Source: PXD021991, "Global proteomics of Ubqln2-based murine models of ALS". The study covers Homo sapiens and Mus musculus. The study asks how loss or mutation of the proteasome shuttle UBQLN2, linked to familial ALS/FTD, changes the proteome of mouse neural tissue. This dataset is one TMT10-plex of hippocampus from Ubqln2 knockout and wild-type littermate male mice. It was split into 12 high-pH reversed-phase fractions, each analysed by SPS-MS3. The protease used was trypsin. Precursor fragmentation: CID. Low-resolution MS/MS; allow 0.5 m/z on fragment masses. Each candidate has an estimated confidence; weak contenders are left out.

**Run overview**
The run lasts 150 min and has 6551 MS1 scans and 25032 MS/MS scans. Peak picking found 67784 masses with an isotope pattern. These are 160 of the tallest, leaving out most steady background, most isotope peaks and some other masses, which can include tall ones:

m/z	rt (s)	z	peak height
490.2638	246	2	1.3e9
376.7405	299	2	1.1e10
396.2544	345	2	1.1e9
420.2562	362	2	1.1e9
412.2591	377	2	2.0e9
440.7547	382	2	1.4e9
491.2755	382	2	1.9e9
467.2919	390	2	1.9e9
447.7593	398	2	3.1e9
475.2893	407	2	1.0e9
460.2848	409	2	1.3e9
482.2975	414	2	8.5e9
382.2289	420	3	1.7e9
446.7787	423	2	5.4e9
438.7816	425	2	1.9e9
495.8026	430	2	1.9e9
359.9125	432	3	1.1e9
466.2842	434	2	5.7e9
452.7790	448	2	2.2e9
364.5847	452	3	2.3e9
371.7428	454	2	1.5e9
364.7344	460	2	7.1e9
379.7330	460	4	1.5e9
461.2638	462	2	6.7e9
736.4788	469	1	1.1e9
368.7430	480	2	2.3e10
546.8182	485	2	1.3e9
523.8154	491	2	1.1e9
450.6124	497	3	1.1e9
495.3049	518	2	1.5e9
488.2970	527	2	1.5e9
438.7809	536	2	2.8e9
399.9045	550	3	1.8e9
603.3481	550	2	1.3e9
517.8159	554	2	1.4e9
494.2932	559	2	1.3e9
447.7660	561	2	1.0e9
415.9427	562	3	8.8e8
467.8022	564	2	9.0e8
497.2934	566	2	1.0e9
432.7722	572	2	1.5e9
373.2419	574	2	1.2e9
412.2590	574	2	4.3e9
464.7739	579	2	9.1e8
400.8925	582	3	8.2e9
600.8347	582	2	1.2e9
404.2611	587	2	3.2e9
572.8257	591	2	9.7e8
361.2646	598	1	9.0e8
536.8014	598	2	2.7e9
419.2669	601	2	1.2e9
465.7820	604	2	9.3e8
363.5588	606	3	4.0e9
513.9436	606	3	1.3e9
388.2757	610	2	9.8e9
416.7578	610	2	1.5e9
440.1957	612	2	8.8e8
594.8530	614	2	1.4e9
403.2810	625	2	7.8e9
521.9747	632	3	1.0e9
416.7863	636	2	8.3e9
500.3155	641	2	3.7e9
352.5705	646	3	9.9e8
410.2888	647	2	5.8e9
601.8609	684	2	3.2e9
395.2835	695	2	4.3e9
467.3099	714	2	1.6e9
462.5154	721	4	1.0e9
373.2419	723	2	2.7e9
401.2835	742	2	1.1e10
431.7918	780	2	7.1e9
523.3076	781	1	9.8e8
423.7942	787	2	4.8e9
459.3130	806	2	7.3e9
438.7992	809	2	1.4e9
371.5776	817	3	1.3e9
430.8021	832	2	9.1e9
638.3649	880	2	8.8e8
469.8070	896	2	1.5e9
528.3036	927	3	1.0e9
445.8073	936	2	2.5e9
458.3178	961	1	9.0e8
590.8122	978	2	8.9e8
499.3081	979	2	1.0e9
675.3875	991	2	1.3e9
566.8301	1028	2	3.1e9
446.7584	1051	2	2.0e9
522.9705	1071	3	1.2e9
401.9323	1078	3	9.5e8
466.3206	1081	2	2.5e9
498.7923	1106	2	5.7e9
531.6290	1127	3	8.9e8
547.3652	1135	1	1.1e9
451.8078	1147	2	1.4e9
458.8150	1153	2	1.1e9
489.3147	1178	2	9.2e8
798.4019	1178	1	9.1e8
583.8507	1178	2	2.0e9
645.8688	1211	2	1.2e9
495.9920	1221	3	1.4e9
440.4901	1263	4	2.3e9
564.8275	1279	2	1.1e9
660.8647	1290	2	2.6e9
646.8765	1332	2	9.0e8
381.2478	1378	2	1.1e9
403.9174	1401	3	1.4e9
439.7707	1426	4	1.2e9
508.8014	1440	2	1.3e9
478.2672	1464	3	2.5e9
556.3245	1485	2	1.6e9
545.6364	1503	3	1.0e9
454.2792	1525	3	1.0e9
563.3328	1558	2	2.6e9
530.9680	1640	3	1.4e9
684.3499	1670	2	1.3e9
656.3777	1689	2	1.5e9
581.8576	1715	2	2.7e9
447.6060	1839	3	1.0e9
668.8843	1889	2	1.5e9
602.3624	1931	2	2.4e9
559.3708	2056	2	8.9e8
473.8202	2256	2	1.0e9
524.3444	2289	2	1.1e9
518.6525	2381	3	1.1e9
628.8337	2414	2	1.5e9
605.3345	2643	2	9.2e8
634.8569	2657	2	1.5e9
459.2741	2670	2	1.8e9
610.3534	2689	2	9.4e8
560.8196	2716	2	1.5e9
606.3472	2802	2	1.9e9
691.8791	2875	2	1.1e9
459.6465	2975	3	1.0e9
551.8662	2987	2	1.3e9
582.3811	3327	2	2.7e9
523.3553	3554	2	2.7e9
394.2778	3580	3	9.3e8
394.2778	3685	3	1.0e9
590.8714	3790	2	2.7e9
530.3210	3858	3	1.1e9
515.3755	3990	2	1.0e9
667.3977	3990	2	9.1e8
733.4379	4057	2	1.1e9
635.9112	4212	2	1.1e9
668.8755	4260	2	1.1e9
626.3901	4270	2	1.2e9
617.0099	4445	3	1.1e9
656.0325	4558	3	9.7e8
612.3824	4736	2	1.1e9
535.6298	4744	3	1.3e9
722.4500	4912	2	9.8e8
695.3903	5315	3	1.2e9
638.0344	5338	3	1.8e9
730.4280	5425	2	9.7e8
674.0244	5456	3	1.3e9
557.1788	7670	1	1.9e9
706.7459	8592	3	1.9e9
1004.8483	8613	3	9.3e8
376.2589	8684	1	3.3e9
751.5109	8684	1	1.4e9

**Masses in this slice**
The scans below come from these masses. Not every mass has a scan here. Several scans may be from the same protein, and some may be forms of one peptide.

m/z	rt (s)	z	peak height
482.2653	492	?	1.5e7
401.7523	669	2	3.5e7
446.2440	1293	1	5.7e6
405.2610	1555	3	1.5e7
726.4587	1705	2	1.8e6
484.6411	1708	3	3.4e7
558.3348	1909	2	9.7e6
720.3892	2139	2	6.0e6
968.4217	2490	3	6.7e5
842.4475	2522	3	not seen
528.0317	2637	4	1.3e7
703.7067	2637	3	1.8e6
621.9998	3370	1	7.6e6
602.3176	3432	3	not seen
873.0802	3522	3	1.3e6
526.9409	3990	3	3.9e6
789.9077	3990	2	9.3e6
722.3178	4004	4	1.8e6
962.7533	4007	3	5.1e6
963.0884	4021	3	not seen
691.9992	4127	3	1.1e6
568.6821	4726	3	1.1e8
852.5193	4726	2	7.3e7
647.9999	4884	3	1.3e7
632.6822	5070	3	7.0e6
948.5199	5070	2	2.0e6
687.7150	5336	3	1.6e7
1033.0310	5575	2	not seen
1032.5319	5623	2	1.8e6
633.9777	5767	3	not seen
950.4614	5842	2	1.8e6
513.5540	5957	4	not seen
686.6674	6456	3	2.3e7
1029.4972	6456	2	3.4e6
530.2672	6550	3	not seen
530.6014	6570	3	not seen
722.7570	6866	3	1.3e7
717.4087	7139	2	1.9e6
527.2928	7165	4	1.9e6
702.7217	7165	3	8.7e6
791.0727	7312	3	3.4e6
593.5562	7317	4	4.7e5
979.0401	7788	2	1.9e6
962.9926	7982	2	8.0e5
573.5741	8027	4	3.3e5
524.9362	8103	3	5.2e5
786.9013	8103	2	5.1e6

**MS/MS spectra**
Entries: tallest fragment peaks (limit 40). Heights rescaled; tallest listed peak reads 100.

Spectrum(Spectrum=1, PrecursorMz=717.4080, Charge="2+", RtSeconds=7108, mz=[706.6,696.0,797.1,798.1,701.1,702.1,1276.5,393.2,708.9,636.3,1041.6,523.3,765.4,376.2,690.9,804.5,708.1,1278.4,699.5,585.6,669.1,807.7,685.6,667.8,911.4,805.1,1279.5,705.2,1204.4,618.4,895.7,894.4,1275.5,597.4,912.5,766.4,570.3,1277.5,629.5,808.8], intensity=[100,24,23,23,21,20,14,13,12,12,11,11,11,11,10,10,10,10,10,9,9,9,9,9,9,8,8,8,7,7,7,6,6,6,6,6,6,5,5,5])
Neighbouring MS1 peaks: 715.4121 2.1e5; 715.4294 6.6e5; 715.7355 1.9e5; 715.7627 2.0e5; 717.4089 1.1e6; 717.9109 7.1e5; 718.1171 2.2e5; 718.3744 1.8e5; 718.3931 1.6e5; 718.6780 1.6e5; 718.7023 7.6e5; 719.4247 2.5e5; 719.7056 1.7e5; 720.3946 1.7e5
Sequence: (+229.16)-YFEELFK(+229.16) (prob. 99%)
Peak identities:
376.2 y1
523.3 y2
636.3 y3
765.4 y4
1041.6 y6
393.2 b1
669.1 b3
911.4 b5
618.4 y3-H2O
766.4 y4 isotope
912.5 b5 isotope

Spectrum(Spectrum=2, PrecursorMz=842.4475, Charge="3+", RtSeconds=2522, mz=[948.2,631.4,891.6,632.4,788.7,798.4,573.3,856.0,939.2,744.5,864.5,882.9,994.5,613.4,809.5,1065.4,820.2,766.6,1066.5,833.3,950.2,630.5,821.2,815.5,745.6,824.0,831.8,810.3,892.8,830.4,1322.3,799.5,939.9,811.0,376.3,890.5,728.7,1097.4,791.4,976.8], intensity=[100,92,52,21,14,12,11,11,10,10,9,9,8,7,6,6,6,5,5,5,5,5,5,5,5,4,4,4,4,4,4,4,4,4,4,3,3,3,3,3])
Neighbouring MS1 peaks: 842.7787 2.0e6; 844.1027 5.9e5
Sequence: (+229.16)-ASGQPQPVANC(+57.02)QNEALPGTK(+229.16) (prob. 90%)
Peak identities:
376.3 y1
631.4 y4
744.5 y5
815.5 y6
766.6 y12++
864.5 y14++
573.3 b4
798.4 b6
994.5 b8
1065.4 b9
791.4 b13++
891.6 b15++
948.2 b16++
613.4 y4-H2O
939.2 b16-H2O++
882.9 b15-H2O++ or b15-NH3++
632.4 y4 isotope
745.6 y5 isotope
799.5 b6 isotope

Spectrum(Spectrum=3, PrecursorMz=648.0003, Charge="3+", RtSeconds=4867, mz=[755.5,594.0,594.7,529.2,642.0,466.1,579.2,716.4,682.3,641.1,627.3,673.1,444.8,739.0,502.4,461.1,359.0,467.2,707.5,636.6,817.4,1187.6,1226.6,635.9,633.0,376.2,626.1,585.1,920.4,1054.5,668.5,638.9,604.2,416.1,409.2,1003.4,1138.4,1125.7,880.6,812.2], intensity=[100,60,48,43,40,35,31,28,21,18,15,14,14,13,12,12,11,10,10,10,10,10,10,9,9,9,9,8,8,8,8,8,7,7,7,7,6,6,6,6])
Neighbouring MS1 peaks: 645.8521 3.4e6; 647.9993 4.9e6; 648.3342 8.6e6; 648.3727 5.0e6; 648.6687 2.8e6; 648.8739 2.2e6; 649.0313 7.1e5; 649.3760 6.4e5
Sequence: (+229.16)-EGLPEPSDATHLFSGR (prob. 99%)
Peak identities:
466.1 y4
579.2 y5
716.4 y6
817.4 y7
409.2 y7++
444.8 y8++
1003.4 y9
502.4 y9++
1187.6 y11
594.0 y11++
707.5 y13++
359.0 b1
416.1 b2
529.2 b3
626.1 b4
755.5 b5
1054.5 b8
1125.7 b9
1226.6 b10
682.3 b11++
739.0 b12++
812.2 b13++
642.0 prec-H2O+++
467.2 y4 isotope

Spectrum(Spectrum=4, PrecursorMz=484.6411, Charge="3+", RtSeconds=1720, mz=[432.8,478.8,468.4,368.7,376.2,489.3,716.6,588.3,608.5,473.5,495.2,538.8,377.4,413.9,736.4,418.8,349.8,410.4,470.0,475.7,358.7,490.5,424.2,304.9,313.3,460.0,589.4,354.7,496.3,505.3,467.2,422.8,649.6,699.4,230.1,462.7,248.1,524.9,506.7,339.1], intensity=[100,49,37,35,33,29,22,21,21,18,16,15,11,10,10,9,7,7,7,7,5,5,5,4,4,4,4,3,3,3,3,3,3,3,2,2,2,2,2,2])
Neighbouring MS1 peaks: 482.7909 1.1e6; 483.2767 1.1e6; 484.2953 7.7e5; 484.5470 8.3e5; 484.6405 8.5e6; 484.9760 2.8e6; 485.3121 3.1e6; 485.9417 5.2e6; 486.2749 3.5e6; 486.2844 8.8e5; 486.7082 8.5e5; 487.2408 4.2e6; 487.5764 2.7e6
Sequence: (+229.16)-QHLQQVLK(+229.16) (prob. 99%)
Peak identities:
376.2 y1
489.3 y2
588.3 y3
716.6 y4
358.7 y4++
422.8 y5++
495.2 b2
608.5 b3
736.4 b4
368.7 b4++
432.8 b5++
538.8 b7++
473.5 b6-H2O++
467.2 a2
478.8 prec-H2O+++
377.4 y1 isotope
490.5 y2 isotope
496.3 b2 isotope
589.4 y3 isotope

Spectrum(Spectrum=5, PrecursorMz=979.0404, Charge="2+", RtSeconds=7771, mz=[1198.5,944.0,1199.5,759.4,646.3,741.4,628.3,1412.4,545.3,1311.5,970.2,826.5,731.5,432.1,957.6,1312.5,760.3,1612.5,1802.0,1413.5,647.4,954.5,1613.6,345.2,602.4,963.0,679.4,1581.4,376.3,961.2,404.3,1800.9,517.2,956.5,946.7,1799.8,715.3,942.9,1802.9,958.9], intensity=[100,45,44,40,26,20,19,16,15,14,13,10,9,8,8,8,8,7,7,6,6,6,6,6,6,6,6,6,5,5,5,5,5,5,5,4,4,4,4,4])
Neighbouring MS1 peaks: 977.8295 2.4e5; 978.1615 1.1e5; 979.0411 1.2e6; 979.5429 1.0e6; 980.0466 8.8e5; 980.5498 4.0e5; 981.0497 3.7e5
Sequence: (+229.16)-DSLTLPFQFSSEK(+229.16) (prob. 99%)
Peak identities:
376.3 y1
679.4 y4
826.5 y5
954.5 y6
1198.5 y8
1311.5 y9
1412.4 y10
345.2 b1
432.1 b2
545.3 b3
646.3 b4
759.4 b5
628.3 b4-H2O
741.4 b5-H2O
404.3 a2
517.2 a3
731.5 a5
970.2 prec-H2O++
647.4 b4 isotope
760.3 b5 isotope
1199.5 y8 isotope
1312.5 y9 isotope
1413.5 y10 isotope

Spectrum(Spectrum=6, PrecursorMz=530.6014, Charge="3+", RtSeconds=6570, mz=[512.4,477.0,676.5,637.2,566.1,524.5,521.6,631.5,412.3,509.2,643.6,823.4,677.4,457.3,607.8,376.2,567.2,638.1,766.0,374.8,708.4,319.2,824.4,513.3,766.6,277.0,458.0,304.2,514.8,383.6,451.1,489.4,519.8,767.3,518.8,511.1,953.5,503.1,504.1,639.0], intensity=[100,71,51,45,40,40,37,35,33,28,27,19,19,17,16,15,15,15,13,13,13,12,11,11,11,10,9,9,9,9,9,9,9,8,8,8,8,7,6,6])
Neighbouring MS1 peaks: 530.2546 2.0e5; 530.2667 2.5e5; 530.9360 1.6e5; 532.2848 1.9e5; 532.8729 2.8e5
Sequence: (+229.16)-VLSFFEADM(+15.99)ER as its M+1 isotope (prob. 99%)
Peak identities:
304.2 y2
451.1 y3
566.1 y4
637.2 y5
319.2 y5++
383.6 y6++
457.3 y7++
676.5 b4
823.4 b5
412.3 b5++
477.0 b6++
512.4 b7++
643.6 b9++
374.8 y6-H2O++
511.1 b3-H2O
503.1 b7-H2O++
524.5 prec-H2O+++
567.2 y4 isotope
638.1 y5 isotope
677.4 b4 isotope
824.4 b5 isotope

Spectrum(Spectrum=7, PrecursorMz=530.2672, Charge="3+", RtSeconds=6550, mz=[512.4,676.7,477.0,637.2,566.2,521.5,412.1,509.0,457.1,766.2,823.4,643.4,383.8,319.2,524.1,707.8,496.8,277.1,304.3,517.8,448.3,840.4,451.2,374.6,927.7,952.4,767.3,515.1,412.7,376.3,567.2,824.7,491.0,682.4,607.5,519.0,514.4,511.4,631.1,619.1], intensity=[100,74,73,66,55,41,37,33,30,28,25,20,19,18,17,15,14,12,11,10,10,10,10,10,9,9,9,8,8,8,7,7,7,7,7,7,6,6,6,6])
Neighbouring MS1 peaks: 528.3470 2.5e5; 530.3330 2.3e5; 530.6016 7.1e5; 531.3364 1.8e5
Sequence: (+229.16)-VLSFFEADM(+15.99)ER (prob. 99%)
Peak identities:
304.3 y2
451.2 y3
566.2 y4
637.2 y5
319.2 y5++
766.2 y6
383.8 y6++
457.1 y7++
631.1 y10++
823.4 b5
412.1 b5++
952.4 b6
477.0 b6++
512.4 b7++
643.4 b9++
707.8 b10++
619.1 y5-H2O
374.6 y6-H2O++
448.3 y7-H2O++
511.4 b3-H2O
567.2 y4 isotope
767.3 y6 isotope

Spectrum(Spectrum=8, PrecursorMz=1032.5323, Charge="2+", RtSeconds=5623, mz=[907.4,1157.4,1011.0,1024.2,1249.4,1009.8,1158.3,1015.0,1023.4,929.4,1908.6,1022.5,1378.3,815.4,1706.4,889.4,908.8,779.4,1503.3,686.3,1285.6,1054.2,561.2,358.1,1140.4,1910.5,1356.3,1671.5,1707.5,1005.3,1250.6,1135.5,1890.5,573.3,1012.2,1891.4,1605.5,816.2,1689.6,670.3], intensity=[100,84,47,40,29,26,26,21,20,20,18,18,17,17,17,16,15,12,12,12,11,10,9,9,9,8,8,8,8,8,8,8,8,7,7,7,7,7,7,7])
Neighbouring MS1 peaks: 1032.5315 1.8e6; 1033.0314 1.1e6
Sequence: (+229.16)-QTNLENLDQAFSVAER (prob. 99%)
Peak identities:
561.2 y5
779.4 y7
907.4 y8
1022.5 y9
1135.5 y10
1249.4 y11
1378.3 y12
1605.5 y14
358.1 b1
573.3 b3
686.3 b4
815.4 b5
929.4 b6
1157.4 b8
1285.6 b9
889.4 y8-H2O
1005.3 y9-NH3
1140.4 b8-NH3
1023.4 prec-H2O++
1158.3 b8 isotope
1250.6 y11 isotope

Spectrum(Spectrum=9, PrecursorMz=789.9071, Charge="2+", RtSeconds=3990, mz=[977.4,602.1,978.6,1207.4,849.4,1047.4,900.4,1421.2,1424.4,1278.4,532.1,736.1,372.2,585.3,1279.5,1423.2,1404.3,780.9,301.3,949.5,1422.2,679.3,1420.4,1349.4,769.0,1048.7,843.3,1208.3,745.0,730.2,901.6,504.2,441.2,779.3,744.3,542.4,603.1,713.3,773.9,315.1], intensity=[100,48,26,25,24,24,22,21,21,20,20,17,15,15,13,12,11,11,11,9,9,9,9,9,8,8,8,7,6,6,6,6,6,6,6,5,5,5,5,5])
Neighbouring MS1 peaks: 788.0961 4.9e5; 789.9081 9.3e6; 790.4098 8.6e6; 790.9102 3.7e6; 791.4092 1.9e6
Sequence: (+229.16)-AAC(+57.02)FGLQPGC(+57.02)LR (prob. 99%)
Peak identities:
602.1 y5
730.2 y6
843.3 y7
900.4 y8
1047.4 y9
1207.4 y10
1278.4 y11
301.3 b1
372.2 b2
532.1 b3
679.3 b4
736.1 b5
849.4 b6
977.4 b7
585.3 y5-NH3
713.3 y6-NH3
504.2 a3
949.5 a7
780.9 prec-H2O++
603.1 y5 isotope
978.6 b7 isotope
1208.3 y10 isotope
1279.5 y11 isotope

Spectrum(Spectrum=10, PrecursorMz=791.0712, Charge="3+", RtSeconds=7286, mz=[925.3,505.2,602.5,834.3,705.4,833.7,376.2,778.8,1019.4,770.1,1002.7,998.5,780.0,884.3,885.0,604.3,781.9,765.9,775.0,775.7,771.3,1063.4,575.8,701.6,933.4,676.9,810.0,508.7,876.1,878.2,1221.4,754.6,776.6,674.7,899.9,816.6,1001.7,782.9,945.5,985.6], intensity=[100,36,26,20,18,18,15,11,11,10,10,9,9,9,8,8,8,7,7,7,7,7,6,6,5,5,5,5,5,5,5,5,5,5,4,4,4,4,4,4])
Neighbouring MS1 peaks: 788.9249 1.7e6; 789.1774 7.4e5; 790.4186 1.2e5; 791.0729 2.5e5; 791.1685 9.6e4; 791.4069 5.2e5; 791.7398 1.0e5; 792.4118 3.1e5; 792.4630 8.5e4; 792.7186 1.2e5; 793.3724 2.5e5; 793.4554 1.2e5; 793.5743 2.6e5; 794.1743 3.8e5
Sequence: (+229.16)-AEAFASAWSAMGQETVEK(+229.16) (prob. 99%)
Peak identities:
376.2 y1
505.2 y2
604.3 y3
705.4 y4
834.3 y5
1019.4 y7
1063.4 b8
676.9 b11++
833.7 b14++
884.3 b15++
998.5 b17++
925.3 b16-H2O++
602.5 b10-H2O++ or y9-H2O++

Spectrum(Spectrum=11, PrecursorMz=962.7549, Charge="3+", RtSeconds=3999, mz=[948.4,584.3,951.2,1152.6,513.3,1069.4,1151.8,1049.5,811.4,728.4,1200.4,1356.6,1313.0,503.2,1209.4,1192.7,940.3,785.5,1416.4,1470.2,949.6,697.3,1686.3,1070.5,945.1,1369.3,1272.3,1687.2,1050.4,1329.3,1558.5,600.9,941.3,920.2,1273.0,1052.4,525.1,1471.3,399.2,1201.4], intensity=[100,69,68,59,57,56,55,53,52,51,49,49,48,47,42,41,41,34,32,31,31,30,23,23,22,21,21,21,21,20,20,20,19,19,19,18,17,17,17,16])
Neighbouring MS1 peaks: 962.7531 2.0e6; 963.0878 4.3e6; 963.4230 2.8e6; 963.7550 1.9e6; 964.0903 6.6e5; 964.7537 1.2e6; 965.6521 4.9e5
Sequence: (+229.16)-IC(+57.02)PQGYTC(+57.02)C(+57.02)TSEMEENLANHSR (prob. 99%)
Peak identities:
399.2 y3
513.3 y4
584.3 y5
697.3 y6
811.4 y7
940.3 y8
1069.4 y9
1200.4 y10
600.9 y10++
1329.3 y11
1416.4 y12
1192.7 y20++
1272.3 y21++
503.2 b2
728.4 b4
785.5 b5
948.4 b6
1049.5 b7
1209.4 b8
1369.3 b9
1151.8 b17++
1313.0 b20++
1356.6 b21++
1052.4 y9-NH3
941.3 y8 isotope
1050.4 b7 isotope
1070.5 y9 isotope
1201.4 y10 isotope

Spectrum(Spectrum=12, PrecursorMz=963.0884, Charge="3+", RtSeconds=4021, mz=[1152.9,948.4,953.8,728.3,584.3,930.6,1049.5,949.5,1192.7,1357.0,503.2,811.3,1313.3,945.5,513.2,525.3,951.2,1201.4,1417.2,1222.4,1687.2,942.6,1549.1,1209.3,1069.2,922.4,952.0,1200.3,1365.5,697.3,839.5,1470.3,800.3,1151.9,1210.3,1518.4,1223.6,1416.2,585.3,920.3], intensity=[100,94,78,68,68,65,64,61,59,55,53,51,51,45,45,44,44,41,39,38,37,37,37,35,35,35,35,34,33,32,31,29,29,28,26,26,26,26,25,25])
Sequence: (+229.16)-IC(+57.02)PQGYTC(+57.02)C(+57.02)TSEMEENLANHSR as its M+1 isotope (prob. 90%)
Peak identities:
513.2 y4
584.3 y5
697.3 y6
811.3 y7
839.5 y14++
1192.7 y20++
503.2 b2
728.3 b4
948.4 b6
1049.5 b7
1151.9 b17++
1313.3 b20++
1357.0 b21++
920.3 a6
585.3 y5 isotope
949.5 b6 isotope

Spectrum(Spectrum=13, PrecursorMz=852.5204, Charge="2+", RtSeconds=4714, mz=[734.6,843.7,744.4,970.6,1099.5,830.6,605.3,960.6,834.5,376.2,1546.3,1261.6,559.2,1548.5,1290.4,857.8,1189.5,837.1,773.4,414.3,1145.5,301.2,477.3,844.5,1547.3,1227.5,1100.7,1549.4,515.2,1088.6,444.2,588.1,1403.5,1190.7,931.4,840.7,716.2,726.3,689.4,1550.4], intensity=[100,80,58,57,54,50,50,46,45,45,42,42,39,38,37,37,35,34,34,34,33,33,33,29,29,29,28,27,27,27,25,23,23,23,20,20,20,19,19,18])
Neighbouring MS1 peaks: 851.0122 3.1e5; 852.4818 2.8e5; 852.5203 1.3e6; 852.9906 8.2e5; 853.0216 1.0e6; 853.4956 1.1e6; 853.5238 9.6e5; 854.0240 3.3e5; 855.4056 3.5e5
Sequence: (+229.16)-ALTTQLIEQTK(+229.16) (prob. 99%)
Peak identities:
376.2 y1
477.3 y2
605.3 y3
734.6 y4
960.6 y6
1088.6 y7
1189.5 y8
301.2 b1
414.3 b2
515.2 b3
744.4 b5
970.6 b7
1099.5 b8
1227.5 b9
726.3 b5-H2O
843.7 prec-H2O++
1100.7 b8 isotope
1190.7 y8 isotope

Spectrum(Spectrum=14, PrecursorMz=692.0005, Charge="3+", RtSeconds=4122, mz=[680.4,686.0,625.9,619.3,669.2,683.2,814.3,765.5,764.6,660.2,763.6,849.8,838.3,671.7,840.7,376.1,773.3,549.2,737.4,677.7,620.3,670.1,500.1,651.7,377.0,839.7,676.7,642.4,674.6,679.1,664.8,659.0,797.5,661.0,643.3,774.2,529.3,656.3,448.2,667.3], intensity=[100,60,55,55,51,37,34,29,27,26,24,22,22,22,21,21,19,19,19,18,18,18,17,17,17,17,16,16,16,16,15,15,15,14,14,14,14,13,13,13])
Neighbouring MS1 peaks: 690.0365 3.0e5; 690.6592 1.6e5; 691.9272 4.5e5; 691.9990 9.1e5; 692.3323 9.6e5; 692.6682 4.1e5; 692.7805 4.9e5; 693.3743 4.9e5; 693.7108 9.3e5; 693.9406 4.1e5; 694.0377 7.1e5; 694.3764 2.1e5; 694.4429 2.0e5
Sequence: (+229.16)-ITESIGC(+57.02)VM(+15.99)TGMTADSR (prob. 99%)
Peak identities:
448.2 y4
549.2 y5
680.4 y6
737.4 y7
838.3 y8
660.2 b4
773.3 b5
619.3 b9++
669.2 b10++
763.6 b12++
814.3 b13++
686.0 prec-H2O+++

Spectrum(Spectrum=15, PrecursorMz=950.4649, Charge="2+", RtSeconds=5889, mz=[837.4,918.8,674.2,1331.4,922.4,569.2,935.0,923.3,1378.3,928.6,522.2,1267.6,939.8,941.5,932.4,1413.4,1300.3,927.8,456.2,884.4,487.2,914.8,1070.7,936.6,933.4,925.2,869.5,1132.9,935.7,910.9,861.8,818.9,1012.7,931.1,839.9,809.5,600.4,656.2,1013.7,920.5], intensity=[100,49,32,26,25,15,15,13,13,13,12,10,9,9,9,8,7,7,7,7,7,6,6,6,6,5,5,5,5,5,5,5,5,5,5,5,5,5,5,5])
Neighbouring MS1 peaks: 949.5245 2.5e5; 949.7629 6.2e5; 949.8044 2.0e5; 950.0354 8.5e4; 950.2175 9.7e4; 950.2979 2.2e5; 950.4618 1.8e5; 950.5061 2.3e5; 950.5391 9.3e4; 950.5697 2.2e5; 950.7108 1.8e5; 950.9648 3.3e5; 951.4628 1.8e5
Sequence: (+229.16)-QELSTVNMMDEFAR (prob. 90%)
Peak identities:
522.2 y4
1300.3 y11
1413.4 y12
487.2 b2
600.4 b3
1378.3 b10
941.5 prec-H2O++

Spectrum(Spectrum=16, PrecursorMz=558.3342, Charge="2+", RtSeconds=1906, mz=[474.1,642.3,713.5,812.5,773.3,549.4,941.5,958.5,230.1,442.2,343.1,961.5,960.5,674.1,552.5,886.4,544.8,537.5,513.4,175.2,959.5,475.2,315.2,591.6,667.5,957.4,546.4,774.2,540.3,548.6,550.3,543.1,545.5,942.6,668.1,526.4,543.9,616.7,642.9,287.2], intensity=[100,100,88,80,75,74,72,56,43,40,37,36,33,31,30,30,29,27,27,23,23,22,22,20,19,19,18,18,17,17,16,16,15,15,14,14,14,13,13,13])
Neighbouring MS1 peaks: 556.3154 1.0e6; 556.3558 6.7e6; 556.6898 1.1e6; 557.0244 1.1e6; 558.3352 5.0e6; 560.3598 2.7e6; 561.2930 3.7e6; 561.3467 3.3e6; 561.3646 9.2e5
Sequence: (+229.16)-LVAEAVER (prob. 99%)
Peak identities:
175.2 y1
474.1 y4
674.1 y6
773.3 y7
343.1 b1
442.2 b2
513.4 b3
642.3 b4
713.5 b5
812.5 b6
941.5 b7
315.2 a1
549.4 prec-H2O++
475.2 y4 isotope
774.2 y7 isotope
942.6 b7 isotope

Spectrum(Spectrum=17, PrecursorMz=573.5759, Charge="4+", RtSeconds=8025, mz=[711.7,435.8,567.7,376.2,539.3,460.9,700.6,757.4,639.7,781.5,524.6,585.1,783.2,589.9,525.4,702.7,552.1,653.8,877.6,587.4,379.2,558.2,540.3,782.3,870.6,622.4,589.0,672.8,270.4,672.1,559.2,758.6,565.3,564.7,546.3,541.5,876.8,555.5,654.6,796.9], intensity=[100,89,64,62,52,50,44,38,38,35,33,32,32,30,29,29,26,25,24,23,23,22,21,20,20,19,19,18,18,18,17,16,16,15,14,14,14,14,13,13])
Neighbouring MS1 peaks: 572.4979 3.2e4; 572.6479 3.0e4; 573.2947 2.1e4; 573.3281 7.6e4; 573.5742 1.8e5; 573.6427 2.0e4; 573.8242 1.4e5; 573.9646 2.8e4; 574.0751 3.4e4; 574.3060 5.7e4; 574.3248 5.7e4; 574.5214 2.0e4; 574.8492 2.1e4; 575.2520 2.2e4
Sequence: (+229.16)-MILIGIDEEQGPQVYK(+229.16) (prob. 99%)
Peak identities:
376.2 y1
539.3 y2
460.9 y6++
653.8 y9++
711.7 y10++
796.9 y12++
587.4 b3
700.6 b4
757.4 b5
870.6 b6
622.4 b9++
876.8 b14++
540.3 y2 isotope
758.6 b5 isotope

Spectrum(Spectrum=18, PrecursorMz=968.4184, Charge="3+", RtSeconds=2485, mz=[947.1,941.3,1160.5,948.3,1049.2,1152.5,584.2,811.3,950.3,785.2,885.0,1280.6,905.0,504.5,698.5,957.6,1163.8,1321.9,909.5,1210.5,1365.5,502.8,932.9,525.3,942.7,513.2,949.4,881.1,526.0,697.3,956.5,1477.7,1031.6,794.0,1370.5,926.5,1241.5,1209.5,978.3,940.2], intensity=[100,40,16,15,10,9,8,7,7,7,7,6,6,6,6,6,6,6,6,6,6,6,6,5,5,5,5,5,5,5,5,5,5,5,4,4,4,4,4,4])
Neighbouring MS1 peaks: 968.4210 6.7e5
Sequence: (+229.16)-IC(+57.02)PQGYTC(+57.02)C(+57.02)TSEM(+15.99)EENLANHSR as its M+1 isotope (prob. 65%); (+229.16)-IC(+57.02)PQGYTC(+57.02)C(+57.02)TSEM(+15.99)EEN(+0.98)LANHSR (prob. 15%); another sequence or form (prob. 20%)
Peak identities under the best match:
513.2 y4
584.2 y5
697.3 y6
811.3 y7
940.2 y8
1280.6 y21++
785.2 b5
1049.2 b7
1209.5 b8

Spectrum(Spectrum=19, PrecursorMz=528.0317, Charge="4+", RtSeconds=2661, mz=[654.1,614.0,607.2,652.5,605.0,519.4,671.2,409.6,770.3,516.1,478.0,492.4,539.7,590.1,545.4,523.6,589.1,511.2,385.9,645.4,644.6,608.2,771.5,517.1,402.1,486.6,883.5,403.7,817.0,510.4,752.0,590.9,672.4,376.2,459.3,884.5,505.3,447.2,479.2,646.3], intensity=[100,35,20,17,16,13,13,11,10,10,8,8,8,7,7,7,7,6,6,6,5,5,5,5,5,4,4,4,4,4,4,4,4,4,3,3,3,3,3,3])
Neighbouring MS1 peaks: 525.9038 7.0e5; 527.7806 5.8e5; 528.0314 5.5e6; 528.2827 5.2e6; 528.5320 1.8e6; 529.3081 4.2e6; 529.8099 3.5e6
Sequence: (+229.16)-VEVNVIHTANPVEHANH (prob. 99%)
Peak identities:
478.0 y4
607.2 y5
459.3 y8++
409.6 y11+++
671.2 b4
770.3 b5
883.5 b6
654.1 b10++
752.0 b12++
589.1 y5-H2O
614.0 y11++ or b15+++
608.2 y5 isotope
672.4 b4 isotope
771.5 b5 isotope
884.5 b6 isotope

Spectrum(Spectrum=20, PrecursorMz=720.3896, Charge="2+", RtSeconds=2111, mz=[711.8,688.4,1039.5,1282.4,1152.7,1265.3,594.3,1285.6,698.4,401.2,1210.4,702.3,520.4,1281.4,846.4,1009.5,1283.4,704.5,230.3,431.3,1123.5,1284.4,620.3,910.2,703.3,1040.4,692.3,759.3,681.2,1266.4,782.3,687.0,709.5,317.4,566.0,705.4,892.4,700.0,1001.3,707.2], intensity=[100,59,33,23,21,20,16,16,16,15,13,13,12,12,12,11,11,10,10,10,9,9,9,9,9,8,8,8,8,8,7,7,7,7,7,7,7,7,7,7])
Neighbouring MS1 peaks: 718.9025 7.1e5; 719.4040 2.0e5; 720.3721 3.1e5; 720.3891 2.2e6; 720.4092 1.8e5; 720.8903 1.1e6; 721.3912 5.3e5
Sequence: (+229.16)-SNYSTQELLR (prob. 99%)
Peak identities:
401.2 y3
759.3 y6
846.4 y7
1009.5 y8
1123.5 y9
317.4 b1
431.3 b2
594.3 b3
681.2 b4
782.3 b5
1039.5 b7
1152.7 b8
892.4 b6-H2O
1040.4 b7 isotope

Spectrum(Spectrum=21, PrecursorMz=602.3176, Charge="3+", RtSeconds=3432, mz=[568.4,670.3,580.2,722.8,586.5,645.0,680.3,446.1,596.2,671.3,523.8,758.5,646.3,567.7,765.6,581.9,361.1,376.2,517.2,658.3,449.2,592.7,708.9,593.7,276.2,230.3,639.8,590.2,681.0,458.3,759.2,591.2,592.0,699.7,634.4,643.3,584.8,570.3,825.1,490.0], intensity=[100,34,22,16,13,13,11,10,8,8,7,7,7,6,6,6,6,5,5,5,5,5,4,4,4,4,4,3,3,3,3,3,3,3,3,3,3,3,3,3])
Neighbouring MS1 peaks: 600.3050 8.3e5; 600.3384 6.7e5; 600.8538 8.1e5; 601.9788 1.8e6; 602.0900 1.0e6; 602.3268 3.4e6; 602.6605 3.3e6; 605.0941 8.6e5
Sequence: (+229.16)-QSVVQSGMLEAGVDR (prob. 90%)
Peak identities:
446.1 y4
517.2 y5
646.3 y6
581.9 y11++
643.3 b4
458.3 b7++
523.8 b8++
580.2 b9++
645.0 b10++
680.3 b11++
708.9 b12++
758.5 b13++
596.2 prec-H2O+++

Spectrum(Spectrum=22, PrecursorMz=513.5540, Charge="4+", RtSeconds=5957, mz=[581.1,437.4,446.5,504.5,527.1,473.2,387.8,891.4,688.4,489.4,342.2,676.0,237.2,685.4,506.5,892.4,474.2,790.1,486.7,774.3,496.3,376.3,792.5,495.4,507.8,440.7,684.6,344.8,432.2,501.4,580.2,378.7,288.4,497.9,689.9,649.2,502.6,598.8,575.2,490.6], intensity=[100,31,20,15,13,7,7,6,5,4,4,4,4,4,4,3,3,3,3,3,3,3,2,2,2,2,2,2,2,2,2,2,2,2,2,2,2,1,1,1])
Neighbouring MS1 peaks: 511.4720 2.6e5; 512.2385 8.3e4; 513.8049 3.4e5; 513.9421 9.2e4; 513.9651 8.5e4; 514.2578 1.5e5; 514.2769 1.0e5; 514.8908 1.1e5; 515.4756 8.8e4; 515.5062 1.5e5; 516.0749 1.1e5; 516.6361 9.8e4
Sequence: (+229.16)-AGPYSSVPPPSVPLPK(+229.16) (prob. 90%)
Peak identities:
376.3 y1
473.2 y2
237.2 y2++
581.1 y9++
792.5 b6
891.4 b7
446.5 b7++
774.3 b6-H2O
437.4 b3-H2O or b7-H2O++
474.2 y2 isotope
892.4 b7 isotope

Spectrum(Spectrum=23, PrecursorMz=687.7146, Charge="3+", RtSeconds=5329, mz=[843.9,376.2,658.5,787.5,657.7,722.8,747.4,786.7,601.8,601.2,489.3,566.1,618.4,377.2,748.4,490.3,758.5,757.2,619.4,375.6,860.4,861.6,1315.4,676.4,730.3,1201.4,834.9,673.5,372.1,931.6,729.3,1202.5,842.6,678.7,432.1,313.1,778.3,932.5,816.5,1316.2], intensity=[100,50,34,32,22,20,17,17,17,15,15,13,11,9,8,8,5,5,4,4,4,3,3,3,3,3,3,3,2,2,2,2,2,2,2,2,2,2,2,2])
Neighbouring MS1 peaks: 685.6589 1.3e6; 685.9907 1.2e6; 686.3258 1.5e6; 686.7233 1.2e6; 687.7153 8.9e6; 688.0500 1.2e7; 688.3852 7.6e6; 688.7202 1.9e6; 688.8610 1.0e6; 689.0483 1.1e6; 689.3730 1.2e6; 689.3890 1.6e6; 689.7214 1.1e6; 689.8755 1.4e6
Sequence: (+229.16)-MEPAVSSQAAIEELK(+229.16) (prob. 99%)
Peak identities:
376.2 y1
489.3 y2
618.4 y3
747.4 y4
860.4 y5
931.6 y6
1201.4 b10
601.2 b10++
657.7 b11++
722.8 b12++
843.9 b14++
566.1 y8++ or b9++
786.7 y13++ or b13++
377.2 y1 isotope
619.4 y3 isotope
748.4 y4 isotope
1202.5 b10 isotope

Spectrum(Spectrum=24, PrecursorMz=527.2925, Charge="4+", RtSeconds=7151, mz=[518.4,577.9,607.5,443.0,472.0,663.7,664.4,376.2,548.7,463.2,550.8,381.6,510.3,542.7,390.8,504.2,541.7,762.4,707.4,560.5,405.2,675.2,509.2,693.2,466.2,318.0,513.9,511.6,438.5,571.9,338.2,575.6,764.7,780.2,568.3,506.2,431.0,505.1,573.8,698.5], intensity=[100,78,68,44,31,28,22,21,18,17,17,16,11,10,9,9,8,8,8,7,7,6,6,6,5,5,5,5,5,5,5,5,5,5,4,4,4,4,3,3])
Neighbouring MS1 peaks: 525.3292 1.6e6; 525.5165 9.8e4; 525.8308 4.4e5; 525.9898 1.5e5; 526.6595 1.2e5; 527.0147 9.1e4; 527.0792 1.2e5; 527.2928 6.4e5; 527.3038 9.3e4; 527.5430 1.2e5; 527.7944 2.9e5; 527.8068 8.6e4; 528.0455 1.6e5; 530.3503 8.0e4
Sequence: (+229.16)-FHTEALTALLSDDSK(+229.16) (prob. 99%)
Peak identities:
376.2 y1
463.2 y2
693.2 y4
780.2 y5
390.8 y5++
504.2 y7++
550.8 b8++
607.5 b9++
663.7 b10++
707.4 b11++
675.2 y4-H2O
541.7 b8-H2O++

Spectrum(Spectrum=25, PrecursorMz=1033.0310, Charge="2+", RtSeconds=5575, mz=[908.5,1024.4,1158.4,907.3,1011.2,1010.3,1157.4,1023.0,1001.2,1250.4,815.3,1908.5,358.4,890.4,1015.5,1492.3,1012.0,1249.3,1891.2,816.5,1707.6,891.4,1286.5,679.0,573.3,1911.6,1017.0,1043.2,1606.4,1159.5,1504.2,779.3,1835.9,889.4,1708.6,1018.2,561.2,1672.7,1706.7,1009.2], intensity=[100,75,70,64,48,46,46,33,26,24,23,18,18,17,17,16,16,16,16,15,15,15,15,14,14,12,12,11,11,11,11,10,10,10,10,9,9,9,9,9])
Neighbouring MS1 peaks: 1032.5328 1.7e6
Sequence: (+229.16)-QTNLENLDQAFSVAER as its M+1 isotope (prob. 35%); (+229.16)-QTNLENLDQ(+0.98)AFSVAER (prob. 30%); (+229.16)-QTNLEN(+0.98)LDQAFSVAER (prob. 15%); another sequence or form (prob. 20%)
Peak identities under the best match:
561.2 y5
779.3 y7
907.3 y8
1249.3 y11
1706.7 y15
358.4 b1
573.3 b3
815.3 b5
1157.4 b8
889.4 y8-H2O
890.4 y8-NH3
1672.7 b13-NH3
1023.0 prec-H2O++
816.5 b5 isotope

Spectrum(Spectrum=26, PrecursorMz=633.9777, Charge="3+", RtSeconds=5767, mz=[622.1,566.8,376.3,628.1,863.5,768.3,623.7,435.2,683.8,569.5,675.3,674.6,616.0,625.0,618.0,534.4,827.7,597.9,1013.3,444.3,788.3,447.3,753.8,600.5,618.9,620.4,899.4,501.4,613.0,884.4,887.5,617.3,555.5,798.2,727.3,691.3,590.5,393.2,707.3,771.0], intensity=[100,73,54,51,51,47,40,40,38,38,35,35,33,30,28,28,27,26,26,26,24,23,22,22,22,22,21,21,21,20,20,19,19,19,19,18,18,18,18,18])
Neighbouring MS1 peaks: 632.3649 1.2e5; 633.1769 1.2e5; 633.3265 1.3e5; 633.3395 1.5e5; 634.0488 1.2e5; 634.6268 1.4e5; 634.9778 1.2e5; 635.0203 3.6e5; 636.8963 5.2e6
Sequence: (+229.16)-QELSTVNMMDEFAR (prob. 99%)
Peak identities:
393.2 y3
768.3 y6
899.4 y7
1013.3 y8
707.3 y12++
788.3 b5
887.5 b6
501.4 b7++
566.8 b8++
827.7 b12++
863.5 b13++
628.1 prec-H2O+++

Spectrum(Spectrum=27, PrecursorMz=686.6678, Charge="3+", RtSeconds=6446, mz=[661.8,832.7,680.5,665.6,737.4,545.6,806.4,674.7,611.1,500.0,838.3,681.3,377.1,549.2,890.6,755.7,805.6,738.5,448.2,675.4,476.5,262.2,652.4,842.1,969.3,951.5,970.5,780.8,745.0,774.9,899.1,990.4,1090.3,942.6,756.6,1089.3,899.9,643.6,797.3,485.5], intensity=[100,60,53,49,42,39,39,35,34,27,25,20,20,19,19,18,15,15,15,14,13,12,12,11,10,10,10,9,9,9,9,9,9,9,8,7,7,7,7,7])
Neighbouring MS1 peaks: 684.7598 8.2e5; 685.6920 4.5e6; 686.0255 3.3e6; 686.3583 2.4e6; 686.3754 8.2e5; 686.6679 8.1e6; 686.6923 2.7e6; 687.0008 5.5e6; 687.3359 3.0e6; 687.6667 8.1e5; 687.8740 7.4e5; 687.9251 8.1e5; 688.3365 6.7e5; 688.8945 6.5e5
Against scan 14, this peptide measures about 16.00 Da lighter. The peaks in common include scan 14's y4, y5, y7 and y8. Moved by the same mass, divided by the ion's charge: that scan's b9++ to 611.1, b12++ to 755.7, b13++ to 806.4.
Sequence: (+229.16)-ITESIGC(+57.02)VMTGMTADSR (prob. 99%)
Peak identities:
262.2 y2
377.1 y3
448.2 y4
549.2 y5
737.4 y7
838.3 y8
969.3 y9
485.5 y9++
643.6 y12++
990.4 b7
545.6 b8++
611.1 b9++
661.8 b10++
755.7 b12++
806.4 b13++
899.1 b15++
942.6 b16++
652.4 b10-H2O++
738.5 y7 isotope

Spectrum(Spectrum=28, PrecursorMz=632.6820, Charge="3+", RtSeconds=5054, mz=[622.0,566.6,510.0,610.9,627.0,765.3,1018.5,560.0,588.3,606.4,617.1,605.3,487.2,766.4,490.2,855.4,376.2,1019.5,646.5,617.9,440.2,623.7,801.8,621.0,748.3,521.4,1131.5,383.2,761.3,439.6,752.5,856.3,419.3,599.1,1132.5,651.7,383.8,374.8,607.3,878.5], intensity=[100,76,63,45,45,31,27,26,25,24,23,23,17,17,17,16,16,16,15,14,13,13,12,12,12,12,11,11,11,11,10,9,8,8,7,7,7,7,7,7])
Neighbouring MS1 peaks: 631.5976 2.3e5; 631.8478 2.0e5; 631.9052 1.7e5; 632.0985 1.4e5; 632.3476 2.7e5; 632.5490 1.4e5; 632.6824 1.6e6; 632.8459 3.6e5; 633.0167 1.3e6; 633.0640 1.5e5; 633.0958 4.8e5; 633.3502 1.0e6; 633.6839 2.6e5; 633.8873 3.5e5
Sequence: (+229.16)-PINTSLYLC(+57.02)DNK(+229.16) (prob. 99%)
Peak identities:
376.2 y1
490.2 y2
605.3 y3
765.3 y4
383.2 y4++
878.5 y5
521.4 y6++
440.2 b2
855.4 b6
1018.5 b7
510.0 b7++
1131.5 b8
566.6 b8++
646.5 b9++
761.3 b11++
588.3 y3-NH3
748.3 y4-NH3
419.3 b6-H2O++
627.0 prec-H2O+++
766.4 y4 isotope
856.3 b6 isotope
1019.5 b7 isotope
1132.5 b8 isotope

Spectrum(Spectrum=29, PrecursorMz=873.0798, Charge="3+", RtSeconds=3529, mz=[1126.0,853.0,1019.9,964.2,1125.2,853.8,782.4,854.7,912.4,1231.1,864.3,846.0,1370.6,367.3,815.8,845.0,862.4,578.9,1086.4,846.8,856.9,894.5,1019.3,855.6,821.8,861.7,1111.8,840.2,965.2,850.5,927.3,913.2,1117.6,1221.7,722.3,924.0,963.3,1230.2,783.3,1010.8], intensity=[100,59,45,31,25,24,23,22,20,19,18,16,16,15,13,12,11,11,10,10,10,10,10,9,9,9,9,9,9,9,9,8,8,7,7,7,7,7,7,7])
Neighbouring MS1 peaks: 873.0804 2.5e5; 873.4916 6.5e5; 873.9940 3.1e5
Sequence: (+229.16)-HPDFADAC(+57.02)GLMNNNIEEQRR as its M+1 isotope (prob. 50%); another sequence or form (prob. 50%)
Peak identities:
853.0 y14++
1019.9 y17++
1126.0 y19++
367.3 b1
912.4 b6
1221.7 b19++
927.3 y7-NH3
913.2 b6 isotope

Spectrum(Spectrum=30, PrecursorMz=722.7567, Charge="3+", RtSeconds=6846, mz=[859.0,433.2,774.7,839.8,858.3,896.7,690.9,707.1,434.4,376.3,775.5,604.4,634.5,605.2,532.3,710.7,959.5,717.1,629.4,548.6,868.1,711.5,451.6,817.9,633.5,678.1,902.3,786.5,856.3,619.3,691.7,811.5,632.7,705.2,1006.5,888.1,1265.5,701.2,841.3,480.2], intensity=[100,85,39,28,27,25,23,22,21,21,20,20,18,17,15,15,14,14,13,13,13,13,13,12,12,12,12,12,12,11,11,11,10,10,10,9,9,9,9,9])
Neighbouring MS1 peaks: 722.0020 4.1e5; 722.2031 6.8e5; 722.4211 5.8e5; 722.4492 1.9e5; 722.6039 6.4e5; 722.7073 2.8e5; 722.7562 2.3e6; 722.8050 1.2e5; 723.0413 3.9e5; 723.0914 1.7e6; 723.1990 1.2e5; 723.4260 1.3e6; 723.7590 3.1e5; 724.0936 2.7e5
Sequence: (+229.16)-AQSLPLPSLAGPDASVGK(+229.16) (prob. 99%)
Peak identities:
376.3 y1
433.2 y2
532.3 y3
619.3 y4
902.3 y7
959.5 y8
480.2 y8++
629.4 b4
604.4 b10++
774.7 b14++
817.9 b15++
1006.5 b8-NH3
811.5 a6
717.1 prec-H2O+++

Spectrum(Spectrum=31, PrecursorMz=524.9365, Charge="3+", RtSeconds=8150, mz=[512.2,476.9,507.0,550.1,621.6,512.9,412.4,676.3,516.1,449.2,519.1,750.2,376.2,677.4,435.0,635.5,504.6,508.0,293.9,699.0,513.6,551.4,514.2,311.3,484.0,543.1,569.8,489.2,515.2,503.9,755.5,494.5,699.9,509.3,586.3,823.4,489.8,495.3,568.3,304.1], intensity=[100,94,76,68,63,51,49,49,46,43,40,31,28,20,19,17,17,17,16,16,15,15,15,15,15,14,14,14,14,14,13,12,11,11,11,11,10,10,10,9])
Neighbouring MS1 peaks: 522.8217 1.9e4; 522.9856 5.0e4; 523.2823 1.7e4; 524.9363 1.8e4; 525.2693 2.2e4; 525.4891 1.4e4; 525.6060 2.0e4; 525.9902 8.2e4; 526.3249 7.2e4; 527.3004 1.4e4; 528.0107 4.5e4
Compared with scan 7, this peptide measures about 15.99 Da lighter. The peaks in common include scan 7's b5, b5++, b6++, b7++ and y2. Shifted by that mass, divided by the ion's charge: that scan's b9++ to 635.5, y3 to 435.0, y4 to 550.1, y5++ to 311.3, y6 to 750.2.
Sequence: (+229.16)-VLSFFEADMER (prob. 99%)
Peak identities:
304.1 y2
435.0 y3
550.1 y4
311.3 y5++
750.2 y6
449.2 y7++
676.3 b4
823.4 b5
412.4 b5++
476.9 b6++
512.2 b7++
569.8 b8++
635.5 b9++
519.1 prec-H2O+++
677.4 b4 isotope

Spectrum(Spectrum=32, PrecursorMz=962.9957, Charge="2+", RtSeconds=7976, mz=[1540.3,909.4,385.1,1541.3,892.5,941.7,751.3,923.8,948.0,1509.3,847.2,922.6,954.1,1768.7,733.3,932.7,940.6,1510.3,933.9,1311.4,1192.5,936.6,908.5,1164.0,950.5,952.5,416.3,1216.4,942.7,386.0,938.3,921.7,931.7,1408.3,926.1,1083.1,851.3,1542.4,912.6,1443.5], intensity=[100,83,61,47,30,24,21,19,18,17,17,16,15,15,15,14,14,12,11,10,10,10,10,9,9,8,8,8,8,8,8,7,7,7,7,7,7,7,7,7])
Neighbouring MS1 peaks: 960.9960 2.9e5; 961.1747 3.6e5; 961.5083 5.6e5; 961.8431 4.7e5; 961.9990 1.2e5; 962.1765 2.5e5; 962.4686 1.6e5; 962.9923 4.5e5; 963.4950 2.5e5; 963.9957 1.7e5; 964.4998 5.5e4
Sequence: (+229.16)-WTSENIGFFGGDPLR (prob. 99%)
Peak identities:
385.1 y3
908.5 y8
1192.5 y11
1509.3 y14
416.3 b1
733.3 b4
847.2 b5
1311.4 b9
1540.3 b12
954.1 prec-H2O++
386.0 y3 isotope
1510.3 y14 isotope
1541.3 b12 isotope

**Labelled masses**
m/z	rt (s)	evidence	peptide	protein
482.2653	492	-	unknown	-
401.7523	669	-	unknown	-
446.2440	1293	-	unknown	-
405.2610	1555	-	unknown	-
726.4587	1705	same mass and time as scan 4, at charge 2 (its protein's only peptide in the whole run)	(+229.16)-QHLQQVLK(+229.16)	Phospho1 (rests on one peptide)
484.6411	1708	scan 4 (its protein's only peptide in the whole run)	(+229.16)-QHLQQVLK(+229.16)	Phospho1 (rests on one peptide)
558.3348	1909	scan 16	(+229.16)-LVAEAVER	Klhl11
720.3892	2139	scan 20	(+229.16)-SNYSTQELLR	Dnm1l
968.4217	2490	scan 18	(+229.16)-IC(+57.02)PQGYTC(+57.02)C(+57.02)TSEM(+15.99)EENLANHSR as its M+1 isotope (uncertain)	Gpc1, if the peptide is right
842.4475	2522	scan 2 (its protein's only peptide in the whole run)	(+229.16)-ASGQPQPVANC(+57.02)QNEALPGTK(+229.16)	Armcx4 (rests on one peptide)
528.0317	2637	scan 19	(+229.16)-VEVNVIHTANPVEHANH	Clstn1
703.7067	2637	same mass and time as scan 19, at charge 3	(+229.16)-VEVNVIHTANPVEHANH	Clstn1
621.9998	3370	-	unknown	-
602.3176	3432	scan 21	(+229.16)-QSVVQSGMLEAGVDR	Bod1
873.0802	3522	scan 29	(+229.16)-HPDFADAC(+57.02)GLMNNNIEEQRR as its M+1 isotope (only a guess)	Dnm1l, if the peptide is right
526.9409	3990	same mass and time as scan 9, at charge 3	(+229.16)-AAC(+57.02)FGLQPGC(+57.02)LR	Thop1
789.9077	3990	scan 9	(+229.16)-AAC(+57.02)FGLQPGC(+57.02)LR	Thop1
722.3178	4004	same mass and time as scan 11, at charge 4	(+229.16)-IC(+57.02)PQGYTC(+57.02)C(+57.02)TSEMEENLANHSR	Gpc1
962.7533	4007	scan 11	(+229.16)-IC(+57.02)PQGYTC(+57.02)C(+57.02)TSEMEENLANHSR	Gpc1
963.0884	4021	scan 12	(+229.16)-IC(+57.02)PQGYTC(+57.02)C(+57.02)TSEMEENLANHSR as its M+1 isotope	Gpc1
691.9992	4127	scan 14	(+229.16)-ITESIGC(+57.02)VM(+15.99)TGMTADSR	Psma6
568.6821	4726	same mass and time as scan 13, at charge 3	(+229.16)-ALTTQLIEQTK(+229.16)	Thop1
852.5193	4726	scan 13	(+229.16)-ALTTQLIEQTK(+229.16)	Thop1
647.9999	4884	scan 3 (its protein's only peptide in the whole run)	(+229.16)-EGLPEPSDATHLFSGR	Adam11 (rests on one peptide)
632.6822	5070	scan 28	(+229.16)-PINTSLYLC(+57.02)DNK(+229.16)	Etf1
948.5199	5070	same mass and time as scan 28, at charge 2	(+229.16)-PINTSLYLC(+57.02)DNK(+229.16)	Etf1
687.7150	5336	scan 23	(+229.16)-MEPAVSSQAAIEELK(+229.16)	Sh3kbp1
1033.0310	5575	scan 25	(+229.16)-QTNLENLDQAFSVAER as its M+1 isotope (only a guess)	Plec, if the peptide is right
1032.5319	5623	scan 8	(+229.16)-QTNLENLDQAFSVAER	Plec
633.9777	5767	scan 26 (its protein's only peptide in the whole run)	(+229.16)-QELSTVNMMDEFAR	Get1 (rests on one peptide)
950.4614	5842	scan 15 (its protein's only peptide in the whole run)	(+229.16)-QELSTVNMMDEFAR	Get1 (rests on one peptide)
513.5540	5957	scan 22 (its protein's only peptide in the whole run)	(+229.16)-AGPYSSVPPPSVPLPK(+229.16)	Nolc1 (rests on one peptide)
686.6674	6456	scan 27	(+229.16)-ITESIGC(+57.02)VMTGMTADSR	Psma6
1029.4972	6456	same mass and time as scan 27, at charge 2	(+229.16)-ITESIGC(+57.02)VMTGMTADSR	Psma6
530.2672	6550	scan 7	(+229.16)-VLSFFEADM(+15.99)ER	Kifbp
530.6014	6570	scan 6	(+229.16)-VLSFFEADM(+15.99)ER as its M+1 isotope	Kifbp
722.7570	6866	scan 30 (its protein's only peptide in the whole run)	(+229.16)-AQSLPLPSLAGPDASVGK(+229.16)	Sptb (rests on one peptide)
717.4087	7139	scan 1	(+229.16)-YFEELFK(+229.16)	Klhl11
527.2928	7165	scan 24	(+229.16)-FHTEALTALLSDDSK(+229.16)	Etf1
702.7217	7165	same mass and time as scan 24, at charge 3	(+229.16)-FHTEALTALLSDDSK(+229.16)	Etf1
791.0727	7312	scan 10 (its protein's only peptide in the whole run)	(+229.16)-AEAFASAWSAMGQETVEK(+229.16)	Commd10 (rests on one peptide)
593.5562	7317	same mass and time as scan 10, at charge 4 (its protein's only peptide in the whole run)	(+229.16)-AEAFASAWSAMGQETVEK(+229.16)	Commd10 (rests on one peptide)
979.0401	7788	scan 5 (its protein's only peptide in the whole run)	(+229.16)-DSLTLPFQFSSEK(+229.16)	Elp5 (rests on one peptide)
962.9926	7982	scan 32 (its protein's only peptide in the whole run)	(+229.16)-WTSENIGFFGGDPLR	Nlgn1 (rests on one peptide)
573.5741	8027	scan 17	(+229.16)-MILIGIDEEQGPQVYK(+229.16)	Psma6
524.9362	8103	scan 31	(+229.16)-VLSFFEADMER	Kifbp
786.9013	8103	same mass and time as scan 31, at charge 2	(+229.16)-VLSFFEADMER	Kifbp

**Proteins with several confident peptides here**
- Scans 1 and 16: 2 peptides of Kelch-like protein 11 (Klhl11, Q8CE33). These scans cover residues 285-291 and 322-329 of its 709 residues.
- Scans 9 and 13: 2 peptides of Thimet oligopeptidase (Thop1, Q8C1A5). These scans cover residues 35-45 and 425-436 of its 687 residues.
- Scans 14, 17 and 27: 2 peptides of Proteasome subunit alpha type-6 (Psma6, Q9QUM9). These scans cover residues 72-88 and 138-153 of its 246 residues.
- Scans 24 and 28: 2 peptides of Eukaryotic peptide chain release factor subunit 1 (Etf1, Q8BWY3). These scans cover residues 119-145 of its 437 residues.